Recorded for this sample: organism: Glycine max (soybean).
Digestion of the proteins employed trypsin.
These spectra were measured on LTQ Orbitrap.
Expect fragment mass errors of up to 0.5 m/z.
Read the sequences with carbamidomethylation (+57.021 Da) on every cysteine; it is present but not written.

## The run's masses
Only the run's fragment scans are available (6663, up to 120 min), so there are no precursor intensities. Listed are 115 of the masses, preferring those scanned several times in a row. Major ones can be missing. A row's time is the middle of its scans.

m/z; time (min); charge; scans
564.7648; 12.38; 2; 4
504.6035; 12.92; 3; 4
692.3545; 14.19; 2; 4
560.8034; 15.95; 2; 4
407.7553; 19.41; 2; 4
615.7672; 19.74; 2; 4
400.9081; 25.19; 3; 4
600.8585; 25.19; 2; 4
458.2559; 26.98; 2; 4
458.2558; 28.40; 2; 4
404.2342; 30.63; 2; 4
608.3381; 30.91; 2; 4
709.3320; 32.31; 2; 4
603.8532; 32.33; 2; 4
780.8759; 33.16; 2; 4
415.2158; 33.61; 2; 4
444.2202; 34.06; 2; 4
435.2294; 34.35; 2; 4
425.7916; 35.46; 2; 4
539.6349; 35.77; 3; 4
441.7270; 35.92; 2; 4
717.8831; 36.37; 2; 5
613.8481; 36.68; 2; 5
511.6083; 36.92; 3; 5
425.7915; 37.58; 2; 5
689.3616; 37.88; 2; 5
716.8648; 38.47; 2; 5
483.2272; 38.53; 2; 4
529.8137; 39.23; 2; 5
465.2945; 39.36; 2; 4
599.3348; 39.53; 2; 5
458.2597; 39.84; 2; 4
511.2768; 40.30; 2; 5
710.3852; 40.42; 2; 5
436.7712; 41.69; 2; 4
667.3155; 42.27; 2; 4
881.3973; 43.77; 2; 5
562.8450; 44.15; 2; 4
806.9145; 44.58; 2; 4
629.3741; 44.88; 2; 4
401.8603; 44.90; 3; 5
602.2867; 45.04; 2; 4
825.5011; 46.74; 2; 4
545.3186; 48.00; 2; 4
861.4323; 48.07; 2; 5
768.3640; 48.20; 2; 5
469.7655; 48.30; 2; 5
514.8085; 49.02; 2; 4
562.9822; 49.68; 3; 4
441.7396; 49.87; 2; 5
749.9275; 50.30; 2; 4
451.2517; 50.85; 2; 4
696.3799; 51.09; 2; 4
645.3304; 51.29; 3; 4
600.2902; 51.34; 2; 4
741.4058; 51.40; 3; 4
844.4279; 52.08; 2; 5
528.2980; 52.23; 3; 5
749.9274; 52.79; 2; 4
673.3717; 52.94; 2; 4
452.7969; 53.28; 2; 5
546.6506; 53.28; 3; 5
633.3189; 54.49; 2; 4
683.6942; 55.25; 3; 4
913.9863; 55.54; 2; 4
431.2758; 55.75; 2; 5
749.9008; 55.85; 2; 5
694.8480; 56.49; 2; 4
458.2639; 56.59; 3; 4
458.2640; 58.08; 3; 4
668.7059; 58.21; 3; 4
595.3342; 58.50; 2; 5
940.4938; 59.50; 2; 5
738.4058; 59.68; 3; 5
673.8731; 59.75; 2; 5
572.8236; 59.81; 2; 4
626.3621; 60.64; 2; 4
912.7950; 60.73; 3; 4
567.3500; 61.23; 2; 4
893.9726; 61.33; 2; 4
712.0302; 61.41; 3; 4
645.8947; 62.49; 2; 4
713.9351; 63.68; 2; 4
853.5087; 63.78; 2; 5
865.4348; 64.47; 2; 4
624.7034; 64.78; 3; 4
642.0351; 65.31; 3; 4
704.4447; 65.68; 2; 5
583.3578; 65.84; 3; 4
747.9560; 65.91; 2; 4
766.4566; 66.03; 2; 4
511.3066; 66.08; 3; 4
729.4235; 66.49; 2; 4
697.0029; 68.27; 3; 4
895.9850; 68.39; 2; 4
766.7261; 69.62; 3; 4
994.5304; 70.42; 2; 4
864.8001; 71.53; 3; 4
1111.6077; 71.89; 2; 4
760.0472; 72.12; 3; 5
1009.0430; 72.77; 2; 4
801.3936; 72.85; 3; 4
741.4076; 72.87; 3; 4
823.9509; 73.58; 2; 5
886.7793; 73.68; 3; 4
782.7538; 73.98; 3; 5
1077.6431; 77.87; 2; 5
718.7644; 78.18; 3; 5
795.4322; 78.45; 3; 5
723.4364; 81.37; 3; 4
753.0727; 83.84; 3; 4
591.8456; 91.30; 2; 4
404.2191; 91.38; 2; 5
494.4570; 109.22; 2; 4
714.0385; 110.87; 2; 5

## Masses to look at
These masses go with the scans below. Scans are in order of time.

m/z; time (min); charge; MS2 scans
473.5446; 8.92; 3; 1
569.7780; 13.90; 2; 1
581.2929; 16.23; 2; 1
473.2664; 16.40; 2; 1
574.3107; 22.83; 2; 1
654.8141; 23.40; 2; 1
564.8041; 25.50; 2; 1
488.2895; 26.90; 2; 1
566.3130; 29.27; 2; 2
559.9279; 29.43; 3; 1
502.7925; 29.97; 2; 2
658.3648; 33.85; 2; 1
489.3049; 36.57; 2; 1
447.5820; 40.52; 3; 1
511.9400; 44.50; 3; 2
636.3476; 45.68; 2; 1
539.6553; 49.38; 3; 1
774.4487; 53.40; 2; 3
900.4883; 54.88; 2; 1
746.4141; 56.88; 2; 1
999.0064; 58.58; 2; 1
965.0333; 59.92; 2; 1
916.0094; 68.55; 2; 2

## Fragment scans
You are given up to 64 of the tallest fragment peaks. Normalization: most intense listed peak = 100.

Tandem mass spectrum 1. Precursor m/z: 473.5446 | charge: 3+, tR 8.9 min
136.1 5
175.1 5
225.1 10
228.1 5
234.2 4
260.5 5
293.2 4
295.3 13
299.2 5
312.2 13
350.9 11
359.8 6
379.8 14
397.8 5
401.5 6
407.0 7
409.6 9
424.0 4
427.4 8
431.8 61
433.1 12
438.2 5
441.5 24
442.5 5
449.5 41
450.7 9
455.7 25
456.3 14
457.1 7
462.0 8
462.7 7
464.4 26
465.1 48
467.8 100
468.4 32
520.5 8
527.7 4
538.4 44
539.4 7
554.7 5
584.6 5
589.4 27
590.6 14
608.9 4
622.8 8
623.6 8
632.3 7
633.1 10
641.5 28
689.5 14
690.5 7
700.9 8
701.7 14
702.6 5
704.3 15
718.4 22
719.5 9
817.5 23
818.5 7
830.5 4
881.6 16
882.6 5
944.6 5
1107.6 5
Putative peptide: HNNTAYENYHR (very high)
Labelled peaks: p-H2O³⁺ (467.8); b5 (538.4); y10²⁺ (641.5); y4 (589.4); y6²⁺ (441.5); y5 (718.4); y6 (881.6); y2-NH3 or y4²⁺ (295.3); y2 (312.2); y5-H2O²⁺ or b6²⁺ (350.9); y5 iso1 (719.5); b10²⁺ (622.8); b5 iso1 (539.4); y5²⁺ (359.8); b9 (1107.6); b9²⁺ (554.7); b8 (944.6); y6 iso1 (882.6); y9²⁺ (584.6); b7 (830.5)

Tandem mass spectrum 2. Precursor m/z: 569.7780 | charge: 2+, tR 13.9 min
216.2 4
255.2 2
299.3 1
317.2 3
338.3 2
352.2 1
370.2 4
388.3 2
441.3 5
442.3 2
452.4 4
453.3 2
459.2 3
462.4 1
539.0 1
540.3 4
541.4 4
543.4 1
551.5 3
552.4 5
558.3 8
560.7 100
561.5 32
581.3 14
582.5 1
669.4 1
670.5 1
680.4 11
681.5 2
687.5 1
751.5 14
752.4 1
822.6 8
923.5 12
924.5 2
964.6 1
Putative peptide: TNTAAVENYR (very high)
Labelled peaks: p-H2O²⁺ (560.7); y4 (581.3); y6 (751.5); y8 (923.5); y5 (680.4); y7 (822.6); b6 (558.3); b5-H2O (441.3); b2 (216.2); y3 (452.4); b6-H2O (540.3); b4-H2O (370.2); b5 (459.2); b3 (317.2); b4 (388.3); y8 iso1 (924.5); y5 iso1 (681.5); y6 iso1 (752.4); y4 iso1 (582.5)

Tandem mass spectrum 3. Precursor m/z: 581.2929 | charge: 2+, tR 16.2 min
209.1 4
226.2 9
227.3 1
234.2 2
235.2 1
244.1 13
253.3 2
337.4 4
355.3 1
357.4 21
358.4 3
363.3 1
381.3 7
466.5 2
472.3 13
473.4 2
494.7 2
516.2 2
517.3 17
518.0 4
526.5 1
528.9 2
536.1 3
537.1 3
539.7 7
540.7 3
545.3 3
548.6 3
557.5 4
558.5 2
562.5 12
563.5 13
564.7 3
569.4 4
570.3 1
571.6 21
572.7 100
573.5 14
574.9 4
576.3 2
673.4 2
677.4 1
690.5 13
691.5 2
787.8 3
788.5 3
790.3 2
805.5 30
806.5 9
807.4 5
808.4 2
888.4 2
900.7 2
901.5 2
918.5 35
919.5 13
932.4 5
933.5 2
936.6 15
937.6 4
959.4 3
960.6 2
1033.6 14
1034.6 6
Putative peptide: KPEGYDDIPK (very high)
Labelled peaks: p-H2O²⁺ (572.7); b8 (918.5); b7 (805.5); y3 (357.4); y9²⁺ (517.3); y8 (936.6); y9 (1033.6); b6 (690.5); b8 iso1 (919.5); y2 (244.1); y4 (472.3); b7 iso1 (806.5); b2 (226.2); y9 iso1 (1034.6); y5-H2O (569.4); b3-H2O (337.4); b5-H2O (557.5); y8 iso1 (937.6); b2-NH3 (209.1); b7-NH3 (788.5); y3 iso1 (358.4); b6 iso1 (691.5); y4 iso1 (473.4)

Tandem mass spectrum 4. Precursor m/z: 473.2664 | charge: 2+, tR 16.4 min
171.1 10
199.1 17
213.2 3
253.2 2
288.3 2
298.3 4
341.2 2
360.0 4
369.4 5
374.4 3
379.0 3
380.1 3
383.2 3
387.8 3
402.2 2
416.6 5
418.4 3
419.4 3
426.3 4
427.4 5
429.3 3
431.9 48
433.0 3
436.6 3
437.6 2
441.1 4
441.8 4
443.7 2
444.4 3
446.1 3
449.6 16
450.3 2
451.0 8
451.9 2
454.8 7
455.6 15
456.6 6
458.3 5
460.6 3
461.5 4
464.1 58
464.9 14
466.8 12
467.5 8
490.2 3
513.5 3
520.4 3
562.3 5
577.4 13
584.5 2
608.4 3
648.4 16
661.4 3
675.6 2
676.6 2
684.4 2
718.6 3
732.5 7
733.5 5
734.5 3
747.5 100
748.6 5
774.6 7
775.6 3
Putative peptide: VVVASVEDK (very high)
Labelled peaks: y7 (747.5); p-H2O²⁺ (464.1); b2 (199.1); y6 (648.4); y5 (577.4); y7 iso1 (748.6); b4 (369.4); b3 (298.3); b7 (684.4)

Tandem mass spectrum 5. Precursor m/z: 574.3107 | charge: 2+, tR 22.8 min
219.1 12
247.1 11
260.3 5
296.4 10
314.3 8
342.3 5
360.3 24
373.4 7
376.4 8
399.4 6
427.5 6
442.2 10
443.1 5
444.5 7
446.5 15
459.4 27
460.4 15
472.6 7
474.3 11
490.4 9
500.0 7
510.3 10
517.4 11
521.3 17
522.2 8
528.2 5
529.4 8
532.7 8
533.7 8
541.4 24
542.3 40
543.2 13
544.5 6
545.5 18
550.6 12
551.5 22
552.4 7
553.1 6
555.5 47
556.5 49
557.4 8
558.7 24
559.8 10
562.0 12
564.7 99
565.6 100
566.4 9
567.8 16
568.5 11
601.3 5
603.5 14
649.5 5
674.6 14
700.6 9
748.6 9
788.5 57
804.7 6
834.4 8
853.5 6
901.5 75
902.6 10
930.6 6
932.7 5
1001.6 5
Putative peptide: M(+15.99)VINALNSAAK (very high)
Labelled peaks: p-H2O²⁺ (565.6); y9 (901.5); y8 (788.5); b3 (360.3); b5 (545.5); a4 (446.5); y6 (603.5); y7 (674.6); a2 (219.1); b2 (247.1); b4 (474.3); y9 iso1 (902.6); y5 (490.4); y4 (376.4); b9 (930.6); b10 (1001.6); b5-NH3 (528.2); b3-H2O (342.3)

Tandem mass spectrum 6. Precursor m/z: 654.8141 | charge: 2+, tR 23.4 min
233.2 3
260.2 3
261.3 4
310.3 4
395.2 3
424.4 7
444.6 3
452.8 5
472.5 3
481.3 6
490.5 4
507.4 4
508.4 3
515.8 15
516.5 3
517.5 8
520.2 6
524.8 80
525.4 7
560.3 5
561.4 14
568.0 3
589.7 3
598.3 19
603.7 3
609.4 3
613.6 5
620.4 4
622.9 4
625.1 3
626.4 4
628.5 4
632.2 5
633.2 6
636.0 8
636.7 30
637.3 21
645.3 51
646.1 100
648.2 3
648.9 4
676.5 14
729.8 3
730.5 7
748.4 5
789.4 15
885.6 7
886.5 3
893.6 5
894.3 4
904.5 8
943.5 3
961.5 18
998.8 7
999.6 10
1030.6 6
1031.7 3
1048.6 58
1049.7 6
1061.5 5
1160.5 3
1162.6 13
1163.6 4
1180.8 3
Putative peptide: LFSGDIDHNYK (very high)
Labelled peaks: p-H2O²⁺ (646.1); y9²⁺ (524.8); y9 (1048.6); y10²⁺ (598.3); y8 (961.5); y6 (789.4); y9-H2O²⁺ (515.8); y4 (561.4); y5 (676.5); b10 (1162.6); b9 (999.6); y7 (904.5); b8 (885.6); b7-H2O (730.5); y3 (424.4); y9-H2O (1030.6); y9 iso1 (1049.7); y8²⁺ (481.3); b7 (748.4); y7²⁺ (452.8); y2 (310.3); b10 iso1 (1163.6); b2 (261.3); y9-H2O iso1 (1031.7); a2 (233.2); y8-H2O (943.5)

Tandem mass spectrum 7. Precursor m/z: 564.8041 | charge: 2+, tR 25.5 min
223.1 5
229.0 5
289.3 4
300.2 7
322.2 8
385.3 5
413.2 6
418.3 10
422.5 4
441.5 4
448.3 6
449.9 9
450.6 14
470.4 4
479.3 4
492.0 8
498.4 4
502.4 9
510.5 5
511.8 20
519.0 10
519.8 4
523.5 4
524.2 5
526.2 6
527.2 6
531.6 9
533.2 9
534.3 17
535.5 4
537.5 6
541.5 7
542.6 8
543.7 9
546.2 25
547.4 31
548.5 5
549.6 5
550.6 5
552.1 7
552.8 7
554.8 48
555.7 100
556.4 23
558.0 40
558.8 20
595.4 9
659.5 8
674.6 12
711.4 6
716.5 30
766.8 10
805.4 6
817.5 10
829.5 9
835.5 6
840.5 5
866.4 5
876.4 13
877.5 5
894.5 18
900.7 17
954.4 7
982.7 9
Putative peptide: VEALGGALENR (very high)
Labelled peaks: p-H2O²⁺ (555.7); y7 (716.5); y9 (900.7); y3 (418.3); y4 (531.6); y8 (829.5); y6 (659.5); b8 (711.4); a4 (385.3); b9 (840.5); b5 (470.4); y2 (289.3)

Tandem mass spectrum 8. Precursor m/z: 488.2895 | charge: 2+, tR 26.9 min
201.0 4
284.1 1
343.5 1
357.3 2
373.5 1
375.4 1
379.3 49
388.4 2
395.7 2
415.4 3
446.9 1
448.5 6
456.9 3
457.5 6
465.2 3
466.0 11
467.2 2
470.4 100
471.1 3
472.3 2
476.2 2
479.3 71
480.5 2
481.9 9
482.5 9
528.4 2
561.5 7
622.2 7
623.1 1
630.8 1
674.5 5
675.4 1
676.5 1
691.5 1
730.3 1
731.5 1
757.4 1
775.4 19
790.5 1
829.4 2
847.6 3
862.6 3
Putative peptide: ISTLLETAK (very high)
Labelled peaks: p-H2O²⁺ (479.3); y7-H2O²⁺ (379.3); y7 (775.4); y5 (561.5); y6 (674.5); y8 (862.6); b4 (415.4); b8 (829.4); y6 iso1 (675.4)

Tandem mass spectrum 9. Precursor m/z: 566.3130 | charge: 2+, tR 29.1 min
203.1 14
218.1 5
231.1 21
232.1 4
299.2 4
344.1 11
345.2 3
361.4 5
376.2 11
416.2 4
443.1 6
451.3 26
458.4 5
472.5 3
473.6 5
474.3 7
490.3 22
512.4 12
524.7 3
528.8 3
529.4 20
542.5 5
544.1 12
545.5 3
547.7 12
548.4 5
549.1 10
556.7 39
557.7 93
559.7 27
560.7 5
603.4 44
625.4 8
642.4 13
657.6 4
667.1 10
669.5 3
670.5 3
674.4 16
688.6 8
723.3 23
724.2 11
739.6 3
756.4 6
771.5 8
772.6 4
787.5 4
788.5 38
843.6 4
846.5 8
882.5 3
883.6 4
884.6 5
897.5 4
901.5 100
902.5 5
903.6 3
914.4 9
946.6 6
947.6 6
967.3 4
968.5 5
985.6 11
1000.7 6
Against scan 5, this peptide measures about 16.00 Da lighter. Recurring here: scan 5's y4, y5, y6, y7, y8 and y9. Moved by the same mass: scan 5's b2 to 231.1, b3 to 344.1, b4 to 458.4, b5 to 529.4, b9 to 914.4.
Putative peptide: MVINALNSAAK (very high)
Labelled peaks: y9 (901.5); p-H2O²⁺ (557.7); y6 (603.4); y8 (788.5); y9²⁺ (451.3); y5 (490.3); b2 (231.1); b5 (529.4); y7 (674.4); a2 (203.1); b6 (642.4); b5-NH3 (512.4); b3 (344.1); b10 (985.6); y4 (376.2); b9 (914.4); b6-NH3 (625.4); y8-NH3 (771.5); y10 (1000.7); b7 (756.4); b4 (458.4); b10-NH3 (968.5); y9-NH3 (884.6); y9 iso1 (902.5); y2 (218.1); y9-H2O (883.6); b8 (843.6); b9-NH3 (897.5); y8-NH3 iso1 (772.6)

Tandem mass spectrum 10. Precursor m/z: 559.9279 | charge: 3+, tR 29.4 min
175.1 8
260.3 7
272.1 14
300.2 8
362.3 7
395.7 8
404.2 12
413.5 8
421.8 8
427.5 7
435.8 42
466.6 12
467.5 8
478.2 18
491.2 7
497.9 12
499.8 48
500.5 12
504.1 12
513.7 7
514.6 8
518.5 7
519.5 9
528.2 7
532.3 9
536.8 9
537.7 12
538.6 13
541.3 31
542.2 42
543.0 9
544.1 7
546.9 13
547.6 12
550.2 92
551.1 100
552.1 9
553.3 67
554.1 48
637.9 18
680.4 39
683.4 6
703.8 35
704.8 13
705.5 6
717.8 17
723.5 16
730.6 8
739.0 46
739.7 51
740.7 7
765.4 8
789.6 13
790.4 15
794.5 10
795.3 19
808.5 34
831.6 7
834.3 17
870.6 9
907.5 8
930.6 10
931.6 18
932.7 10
Putative peptide: DRPPQEFQEFCPK (very high)
Labelled peaks: y4 (551.1); b8²⁺ (499.8); b7²⁺ (435.8); y5 (680.4); y11²⁺ (703.8); y6 (808.5); y7²⁺ (478.2); b10²⁺ (637.9); b11²⁺ (717.8); b6 (723.5); b2 (272.1); y3 (404.2); y4 iso1 (552.1); b7 (870.6); b6²⁺ (362.3); b6-H2O (705.5)

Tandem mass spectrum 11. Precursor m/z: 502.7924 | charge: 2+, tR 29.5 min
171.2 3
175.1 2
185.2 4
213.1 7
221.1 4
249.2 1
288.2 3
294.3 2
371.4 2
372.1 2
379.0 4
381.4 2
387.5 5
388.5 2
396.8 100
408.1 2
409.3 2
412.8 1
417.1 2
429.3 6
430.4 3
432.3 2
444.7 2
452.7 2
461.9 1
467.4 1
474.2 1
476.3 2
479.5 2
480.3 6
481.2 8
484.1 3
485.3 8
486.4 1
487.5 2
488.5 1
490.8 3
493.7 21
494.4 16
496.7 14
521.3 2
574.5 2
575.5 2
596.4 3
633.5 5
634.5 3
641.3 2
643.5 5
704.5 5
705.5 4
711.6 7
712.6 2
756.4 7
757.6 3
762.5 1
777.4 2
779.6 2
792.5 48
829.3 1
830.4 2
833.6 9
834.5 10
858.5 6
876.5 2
Putative peptide: VLPVGASSFK (high)
Labelled peaks: y8²⁺ (396.8); y8 (792.5); p-H2O²⁺ (493.7); b8 (711.6); b9 (858.5); a2 (185.2); b8 iso1 (712.6)

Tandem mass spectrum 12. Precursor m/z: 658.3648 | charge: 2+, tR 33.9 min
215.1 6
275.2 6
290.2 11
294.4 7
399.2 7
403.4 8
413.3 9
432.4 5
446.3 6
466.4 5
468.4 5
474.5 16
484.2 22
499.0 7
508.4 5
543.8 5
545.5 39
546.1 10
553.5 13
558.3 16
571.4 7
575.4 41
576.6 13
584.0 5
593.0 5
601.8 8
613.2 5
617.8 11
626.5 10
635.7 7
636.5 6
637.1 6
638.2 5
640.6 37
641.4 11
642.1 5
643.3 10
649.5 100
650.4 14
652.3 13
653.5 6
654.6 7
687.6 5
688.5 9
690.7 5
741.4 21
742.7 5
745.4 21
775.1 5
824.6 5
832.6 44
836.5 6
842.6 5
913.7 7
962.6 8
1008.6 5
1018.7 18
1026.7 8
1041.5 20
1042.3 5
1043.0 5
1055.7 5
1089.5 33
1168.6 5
Putative peptide: LLAGESGITAIDR (very high)
Labelled peaks: p-H2O²⁺ (649.5); y8 (832.6); y5 (575.4); y11²⁺ (545.5); y11 (1089.5); b5 (484.2); b8 (741.4); y7 (745.4); y10 (1018.7); y4 (474.5); y5-NH3 (558.3); b6-H2O (553.5); y5 iso1 (576.6); y2 (290.2); y6 (688.5); b11 (1026.7); y12²⁺ (601.8); y3 (403.4); b10 (913.7); b6 (571.4); b9 (842.6); b11-H2O (1008.6); b9-H2O (824.6); b5-H2O (466.4)

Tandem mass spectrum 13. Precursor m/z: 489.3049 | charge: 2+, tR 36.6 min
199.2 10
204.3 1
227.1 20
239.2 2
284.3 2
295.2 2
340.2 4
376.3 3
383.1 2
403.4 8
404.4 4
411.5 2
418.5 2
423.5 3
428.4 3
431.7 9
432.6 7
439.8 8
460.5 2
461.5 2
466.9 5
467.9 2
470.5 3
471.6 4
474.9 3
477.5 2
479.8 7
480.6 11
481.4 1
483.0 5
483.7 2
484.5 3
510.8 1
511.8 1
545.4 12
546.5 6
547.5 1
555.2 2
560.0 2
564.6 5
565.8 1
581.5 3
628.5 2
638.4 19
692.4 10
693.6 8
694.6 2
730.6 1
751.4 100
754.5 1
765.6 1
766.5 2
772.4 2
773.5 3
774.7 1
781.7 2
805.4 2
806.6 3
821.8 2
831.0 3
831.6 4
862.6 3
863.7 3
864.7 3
Putative peptide: LLIQSLYK (moderate); LLLAVFSSK (very low)
The evidence is split between these peptides.
Labelled peaks (top candidate): y6 (751.4); b2 (227.1); y5 (638.4); p-H2O²⁺ (480.6); a2 (199.2); b7 (831.6); b3 (340.2); y6²⁺ (376.3)

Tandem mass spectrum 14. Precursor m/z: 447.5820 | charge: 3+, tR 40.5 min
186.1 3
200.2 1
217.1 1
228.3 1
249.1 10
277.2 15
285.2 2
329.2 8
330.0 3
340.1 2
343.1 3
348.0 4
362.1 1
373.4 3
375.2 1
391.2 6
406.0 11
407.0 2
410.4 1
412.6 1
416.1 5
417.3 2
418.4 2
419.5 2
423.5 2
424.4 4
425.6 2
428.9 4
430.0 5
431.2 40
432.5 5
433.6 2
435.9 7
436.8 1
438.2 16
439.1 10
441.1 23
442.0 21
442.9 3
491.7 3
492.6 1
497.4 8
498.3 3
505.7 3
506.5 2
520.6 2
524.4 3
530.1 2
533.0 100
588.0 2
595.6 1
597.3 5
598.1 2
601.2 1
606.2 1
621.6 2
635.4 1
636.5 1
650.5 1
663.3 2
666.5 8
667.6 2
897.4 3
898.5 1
Putative peptide: FEALVNHLIER (very high)
Labelled peaks: y9²⁺ (533.0); y7²⁺ (441.1); b2 (277.2); b7²⁺ (406.0); a2 (249.1); y8²⁺ (497.4); y6²⁺ (391.2); y10²⁺ (597.3); b3 (348.0)

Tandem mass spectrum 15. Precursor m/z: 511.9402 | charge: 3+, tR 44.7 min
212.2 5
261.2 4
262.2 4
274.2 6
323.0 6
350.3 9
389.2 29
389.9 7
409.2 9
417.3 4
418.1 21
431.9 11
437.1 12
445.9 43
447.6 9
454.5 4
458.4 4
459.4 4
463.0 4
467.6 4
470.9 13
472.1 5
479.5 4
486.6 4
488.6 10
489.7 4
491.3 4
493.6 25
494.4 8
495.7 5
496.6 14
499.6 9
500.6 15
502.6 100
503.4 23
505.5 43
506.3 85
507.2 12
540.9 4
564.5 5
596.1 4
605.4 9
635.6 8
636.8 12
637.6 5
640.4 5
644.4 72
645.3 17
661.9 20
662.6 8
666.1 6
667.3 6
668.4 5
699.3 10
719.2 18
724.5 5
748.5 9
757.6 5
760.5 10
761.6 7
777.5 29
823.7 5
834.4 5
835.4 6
Putative peptide: PNLEADHIPTWLK (very high)
Labelled peaks: p-H2O³⁺ (506.3); y5 (644.4); y8²⁺ (505.5); b8²⁺ (445.9); b7 (777.5); b7²⁺ (389.2); y11²⁺ (661.9); y12²⁺ (719.2); y5 iso1 (645.3); y10²⁺ (605.4); b6 (640.4); b2 (212.2); y9²⁺ (540.9)

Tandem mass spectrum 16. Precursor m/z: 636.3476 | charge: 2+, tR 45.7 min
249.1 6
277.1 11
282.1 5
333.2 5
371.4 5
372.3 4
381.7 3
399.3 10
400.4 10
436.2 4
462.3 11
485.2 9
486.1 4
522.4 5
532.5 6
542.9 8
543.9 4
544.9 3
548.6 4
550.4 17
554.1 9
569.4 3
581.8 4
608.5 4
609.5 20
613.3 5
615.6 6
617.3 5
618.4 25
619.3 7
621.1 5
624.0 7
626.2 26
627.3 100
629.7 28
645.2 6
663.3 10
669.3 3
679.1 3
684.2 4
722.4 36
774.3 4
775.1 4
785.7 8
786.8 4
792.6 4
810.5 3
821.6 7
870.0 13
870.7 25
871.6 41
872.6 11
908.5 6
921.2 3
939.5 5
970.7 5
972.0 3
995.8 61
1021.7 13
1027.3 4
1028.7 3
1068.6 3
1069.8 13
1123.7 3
Putative peptide: YLSSVLFESVK (very high)
Labelled peaks: p-H2O²⁺ (627.3); y9 (995.8); y6 (722.4); y5 (609.5); b5 (550.4); b2 (277.1); y4 (462.3); b6 (663.3); y7 (821.6); a2 (249.1); y8 (908.5); a5 (522.4); y3 (333.2); b8 (939.5); b7-H2O (792.6); b7 (810.5)

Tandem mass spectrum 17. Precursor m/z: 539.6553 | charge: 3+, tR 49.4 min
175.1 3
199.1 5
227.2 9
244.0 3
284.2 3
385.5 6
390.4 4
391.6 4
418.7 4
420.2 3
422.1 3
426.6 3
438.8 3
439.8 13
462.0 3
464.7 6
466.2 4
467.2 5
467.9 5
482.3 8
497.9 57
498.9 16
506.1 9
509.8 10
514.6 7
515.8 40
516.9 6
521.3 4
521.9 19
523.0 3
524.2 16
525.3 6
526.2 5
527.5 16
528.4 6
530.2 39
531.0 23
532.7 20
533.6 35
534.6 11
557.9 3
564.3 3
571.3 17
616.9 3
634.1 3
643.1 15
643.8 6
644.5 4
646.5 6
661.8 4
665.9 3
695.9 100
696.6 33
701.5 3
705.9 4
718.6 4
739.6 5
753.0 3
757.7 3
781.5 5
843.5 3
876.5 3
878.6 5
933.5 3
Putative peptide: IIVYHLPPIGEPLR (very high)
Labelled peaks: y12²⁺ (695.9); p-H2O³⁺ (533.6); y5 (571.3); b9²⁺ (524.2); y8²⁺ (439.8); b2 (227.2); y11²⁺ (646.5); b6 (739.6); y7 (781.5); a2 (199.1); y8 (878.6); b8 (933.5); b11²⁺ (616.9); y1 (175.1)

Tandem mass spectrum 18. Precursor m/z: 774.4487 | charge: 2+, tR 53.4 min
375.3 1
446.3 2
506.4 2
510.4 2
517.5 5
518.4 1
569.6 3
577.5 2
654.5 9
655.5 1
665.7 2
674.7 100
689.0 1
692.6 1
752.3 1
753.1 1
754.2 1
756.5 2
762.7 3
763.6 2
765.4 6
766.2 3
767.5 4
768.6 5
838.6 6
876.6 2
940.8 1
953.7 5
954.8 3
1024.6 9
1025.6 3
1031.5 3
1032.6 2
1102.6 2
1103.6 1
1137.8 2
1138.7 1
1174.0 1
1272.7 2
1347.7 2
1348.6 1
Putative peptide: TVPLLADAIHAAVTR (very high)
Labelled peaks: y13²⁺ (674.7); y10 (1024.6); y6 (654.5); y8 (838.6); p-H2O²⁺ (765.4); y5 (517.5); y9 (953.7); y7 (767.5); b10 (1031.5); y10 iso1 (1025.6); y9 iso1 (954.8); y11²⁺ (569.6); b5-H2O (506.4); y11 (1137.8); y4 (446.3); b13 (1272.7); b11 (1102.6); b10 iso1 (1032.6); b11 iso1 (1103.6); y6 iso1 (655.5); y11 iso1 (1138.7); y5 iso1 (518.4)

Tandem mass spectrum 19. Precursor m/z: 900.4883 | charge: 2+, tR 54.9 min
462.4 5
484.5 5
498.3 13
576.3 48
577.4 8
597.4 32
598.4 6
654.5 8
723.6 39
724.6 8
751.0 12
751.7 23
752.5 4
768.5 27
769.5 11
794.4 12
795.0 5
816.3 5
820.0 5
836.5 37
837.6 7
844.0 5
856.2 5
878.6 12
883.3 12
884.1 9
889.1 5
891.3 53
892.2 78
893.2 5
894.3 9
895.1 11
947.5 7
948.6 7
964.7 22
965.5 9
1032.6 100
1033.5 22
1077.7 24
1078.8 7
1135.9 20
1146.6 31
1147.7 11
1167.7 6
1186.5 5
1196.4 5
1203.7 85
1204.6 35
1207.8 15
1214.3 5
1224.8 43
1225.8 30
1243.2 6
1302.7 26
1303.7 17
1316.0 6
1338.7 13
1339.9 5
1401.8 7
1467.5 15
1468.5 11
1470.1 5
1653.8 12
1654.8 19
Putative peptide: IVADVVGNPVLFNEWK (very high)
Labelled peaks: y8 (1032.6); y10 (1203.7); p-H2O²⁺ (891.3); y4 (576.3); b12 (1224.8); y6 (836.5); y10 iso1 (1204.6); b6 (597.4); y9 (1146.6); b12 iso1 (1225.8); b8 (768.5); y11 (1302.7); b11 (1077.7); b10 (964.7); y8 iso1 (1033.5); y11 iso1 (1303.7); b12-NH3 (1207.8); b13 (1338.7); b5 (498.3); b15 (1653.8); y14²⁺ (794.4); b8 iso1 (769.5); y9 iso1 (1147.7); b10 iso1 (965.5); y4 iso1 (577.4); b7 (654.5); b11 iso1 (1078.8); y12 (1401.8); b10-NH3 (947.5); b6 iso1 (598.4); y15²⁺ (844.0); b13 iso1 (1339.9); y3 (462.4)

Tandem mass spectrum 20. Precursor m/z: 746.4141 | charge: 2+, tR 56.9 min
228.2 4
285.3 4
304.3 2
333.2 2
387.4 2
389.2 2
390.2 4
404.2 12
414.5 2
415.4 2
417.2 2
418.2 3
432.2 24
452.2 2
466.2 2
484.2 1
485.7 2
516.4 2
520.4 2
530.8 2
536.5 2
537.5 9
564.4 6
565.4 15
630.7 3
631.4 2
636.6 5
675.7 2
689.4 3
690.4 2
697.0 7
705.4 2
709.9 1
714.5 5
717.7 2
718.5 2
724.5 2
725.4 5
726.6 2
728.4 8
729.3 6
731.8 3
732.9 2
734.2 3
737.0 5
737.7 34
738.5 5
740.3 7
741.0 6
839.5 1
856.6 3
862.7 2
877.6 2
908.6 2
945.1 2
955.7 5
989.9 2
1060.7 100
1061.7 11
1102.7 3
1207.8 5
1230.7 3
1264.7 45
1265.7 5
Putative peptide: VQGFPTILVFGADK (very high)
Labelled peaks: y10 (1060.7); y12 (1264.7); p-H2O²⁺ (737.7); b4 (432.2); a4 (404.2); y10 iso1 (1061.7); y5 (537.5); y13²⁺ (697.0); y12 iso1 (1265.7); b9 (955.7); y11 (1207.8); b7-H2O (725.4); y4 (390.2); b3 (285.3); b2 (228.2); b10 (1102.7); b12 (1230.7); b8 (856.6); b4-NH3 (415.4); y3 (333.2)

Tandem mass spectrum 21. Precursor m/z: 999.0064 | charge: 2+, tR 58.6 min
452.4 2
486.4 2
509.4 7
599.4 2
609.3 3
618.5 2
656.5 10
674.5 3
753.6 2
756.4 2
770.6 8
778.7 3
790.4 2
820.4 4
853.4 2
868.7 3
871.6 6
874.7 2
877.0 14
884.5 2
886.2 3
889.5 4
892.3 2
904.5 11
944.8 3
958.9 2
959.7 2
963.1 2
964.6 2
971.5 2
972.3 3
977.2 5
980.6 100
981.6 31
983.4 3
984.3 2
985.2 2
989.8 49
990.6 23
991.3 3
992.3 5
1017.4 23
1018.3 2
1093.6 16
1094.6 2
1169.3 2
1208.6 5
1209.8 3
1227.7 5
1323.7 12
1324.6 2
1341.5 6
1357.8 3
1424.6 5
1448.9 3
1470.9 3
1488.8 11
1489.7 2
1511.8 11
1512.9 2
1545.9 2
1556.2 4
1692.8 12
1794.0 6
Putative peptide: LMLQSTDDLPLNFGFTGK (very high)
Labelled peaks: y9 (980.6); p-H2O²⁺ (989.8); y9 iso1 (981.6); b9 (1017.4); y10 (1093.6); y16²⁺ (877.0); y12 (1323.7); b15 (1692.8); b13 (1488.8); y14 (1511.8); b8 (904.5); y6 or b6-H2O (656.5); y7 (770.6); y5 (509.4); b16 (1794.0); y13 (1424.6); b11 (1227.7); y11 (1208.6); y15²⁺ (820.4); b6 (674.5); b13-H2O (1470.9); b9 iso1 (1018.3); y14 iso1 (1512.9); b13 iso1 (1489.7); y10 iso1 (1094.6)

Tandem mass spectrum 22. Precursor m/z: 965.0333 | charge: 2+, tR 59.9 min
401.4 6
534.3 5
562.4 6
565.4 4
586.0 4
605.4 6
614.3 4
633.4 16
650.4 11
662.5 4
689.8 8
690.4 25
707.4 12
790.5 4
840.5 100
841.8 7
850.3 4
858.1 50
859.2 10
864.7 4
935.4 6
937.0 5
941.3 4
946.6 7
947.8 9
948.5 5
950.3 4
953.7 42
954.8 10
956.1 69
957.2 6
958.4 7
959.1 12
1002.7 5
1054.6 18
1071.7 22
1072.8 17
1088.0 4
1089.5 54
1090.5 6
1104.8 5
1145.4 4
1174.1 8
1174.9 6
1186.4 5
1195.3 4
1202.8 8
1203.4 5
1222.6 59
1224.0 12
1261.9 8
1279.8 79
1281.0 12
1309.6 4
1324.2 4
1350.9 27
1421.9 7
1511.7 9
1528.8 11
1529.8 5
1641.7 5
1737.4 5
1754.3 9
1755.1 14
Putative peptide: VFNFAAGPATLPENVLLR (very high)
Labelled peaks: y7 (840.5); y12 (1279.8); p-H2O²⁺ (956.1); y11 (1222.6); b11 (1089.5); y8 (953.7); y13 (1350.9); b7-NH3 (690.4); b11-H2O (1071.7); y9 (1054.6); b11-H2O iso1 (1072.8); b6-NH3 (633.4); b17 (1755.1); b7 (707.4); y12 iso1 (1281.0); b15 (1528.8); b6 (650.4); y8 iso1 (954.8); b15-NH3 (1511.7); y12-H2O (1261.9); y14 (1421.9); y3 (401.4); b11 iso1 (1090.5); b5-NH3 (562.4); a10 (948.5); b15 iso1 (1529.8); y5 (614.3)

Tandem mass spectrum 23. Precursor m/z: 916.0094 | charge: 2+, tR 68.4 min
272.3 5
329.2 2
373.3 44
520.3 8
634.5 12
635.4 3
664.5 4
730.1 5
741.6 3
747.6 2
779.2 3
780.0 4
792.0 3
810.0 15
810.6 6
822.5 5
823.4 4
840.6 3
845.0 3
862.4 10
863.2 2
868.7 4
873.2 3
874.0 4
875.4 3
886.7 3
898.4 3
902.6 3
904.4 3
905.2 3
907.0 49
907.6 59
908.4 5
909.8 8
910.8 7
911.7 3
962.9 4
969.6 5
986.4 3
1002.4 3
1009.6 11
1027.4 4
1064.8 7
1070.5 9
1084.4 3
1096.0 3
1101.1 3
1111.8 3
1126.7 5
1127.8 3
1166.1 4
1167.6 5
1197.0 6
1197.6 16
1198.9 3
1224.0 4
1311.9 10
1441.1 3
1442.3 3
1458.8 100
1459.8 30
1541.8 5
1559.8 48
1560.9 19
Putative peptide: VLPLLQSAFDLNFTPR (very high)
Labelled peaks: b13 (1458.8); p-H2O²⁺ (907.0); b14 (1559.8); y3 (373.3); b13 iso1 (1459.8); b14 iso1 (1560.9); b11 (1197.6); y14²⁺ (810.0); y5 (634.5); y8 (1009.6); b12 (1311.9); y7 (862.4); y4 (520.3); b9 (969.6); b8 (822.5); y10 (1167.6); b14-H2O (1541.8); y2 (272.3); b6 (664.5); y5 iso1 (635.4); y6 (747.6)

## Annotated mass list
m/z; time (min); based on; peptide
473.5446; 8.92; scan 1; HNNTAYENYHR
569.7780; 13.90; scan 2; TNTAAVENYR
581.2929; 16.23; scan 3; KPEGYDDIPK
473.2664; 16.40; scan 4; VVVASVEDK
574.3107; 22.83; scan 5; M(+15.99)VINALNSAAK
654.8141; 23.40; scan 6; LFSGDIDHNYK
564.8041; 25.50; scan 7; VEALGGALENR
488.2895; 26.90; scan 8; ISTLLETAK
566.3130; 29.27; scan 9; MVINALNSAAK
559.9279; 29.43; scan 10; DRPPQEFQEFCPK
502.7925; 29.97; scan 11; VLPVGASSFK
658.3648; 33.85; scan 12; LLAGESGITAIDR
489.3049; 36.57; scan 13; LLIQSLYK (uncertain)
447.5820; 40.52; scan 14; FEALVNHLIER
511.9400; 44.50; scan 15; PNLEADHIPTWLK
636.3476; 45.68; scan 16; YLSSVLFESVK
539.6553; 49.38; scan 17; IIVYHLPPIGEPLR
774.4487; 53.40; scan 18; TVPLLADAIHAAVTR
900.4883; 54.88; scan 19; IVADVVGNPVLFNEWK
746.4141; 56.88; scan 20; VQGFPTILVFGADK
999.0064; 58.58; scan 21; LMLQSTDDLPLNFGFTGK
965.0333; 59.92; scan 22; VFNFAAGPATLPENVLLR
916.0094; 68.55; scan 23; VLPLLQSAFDLNFTPR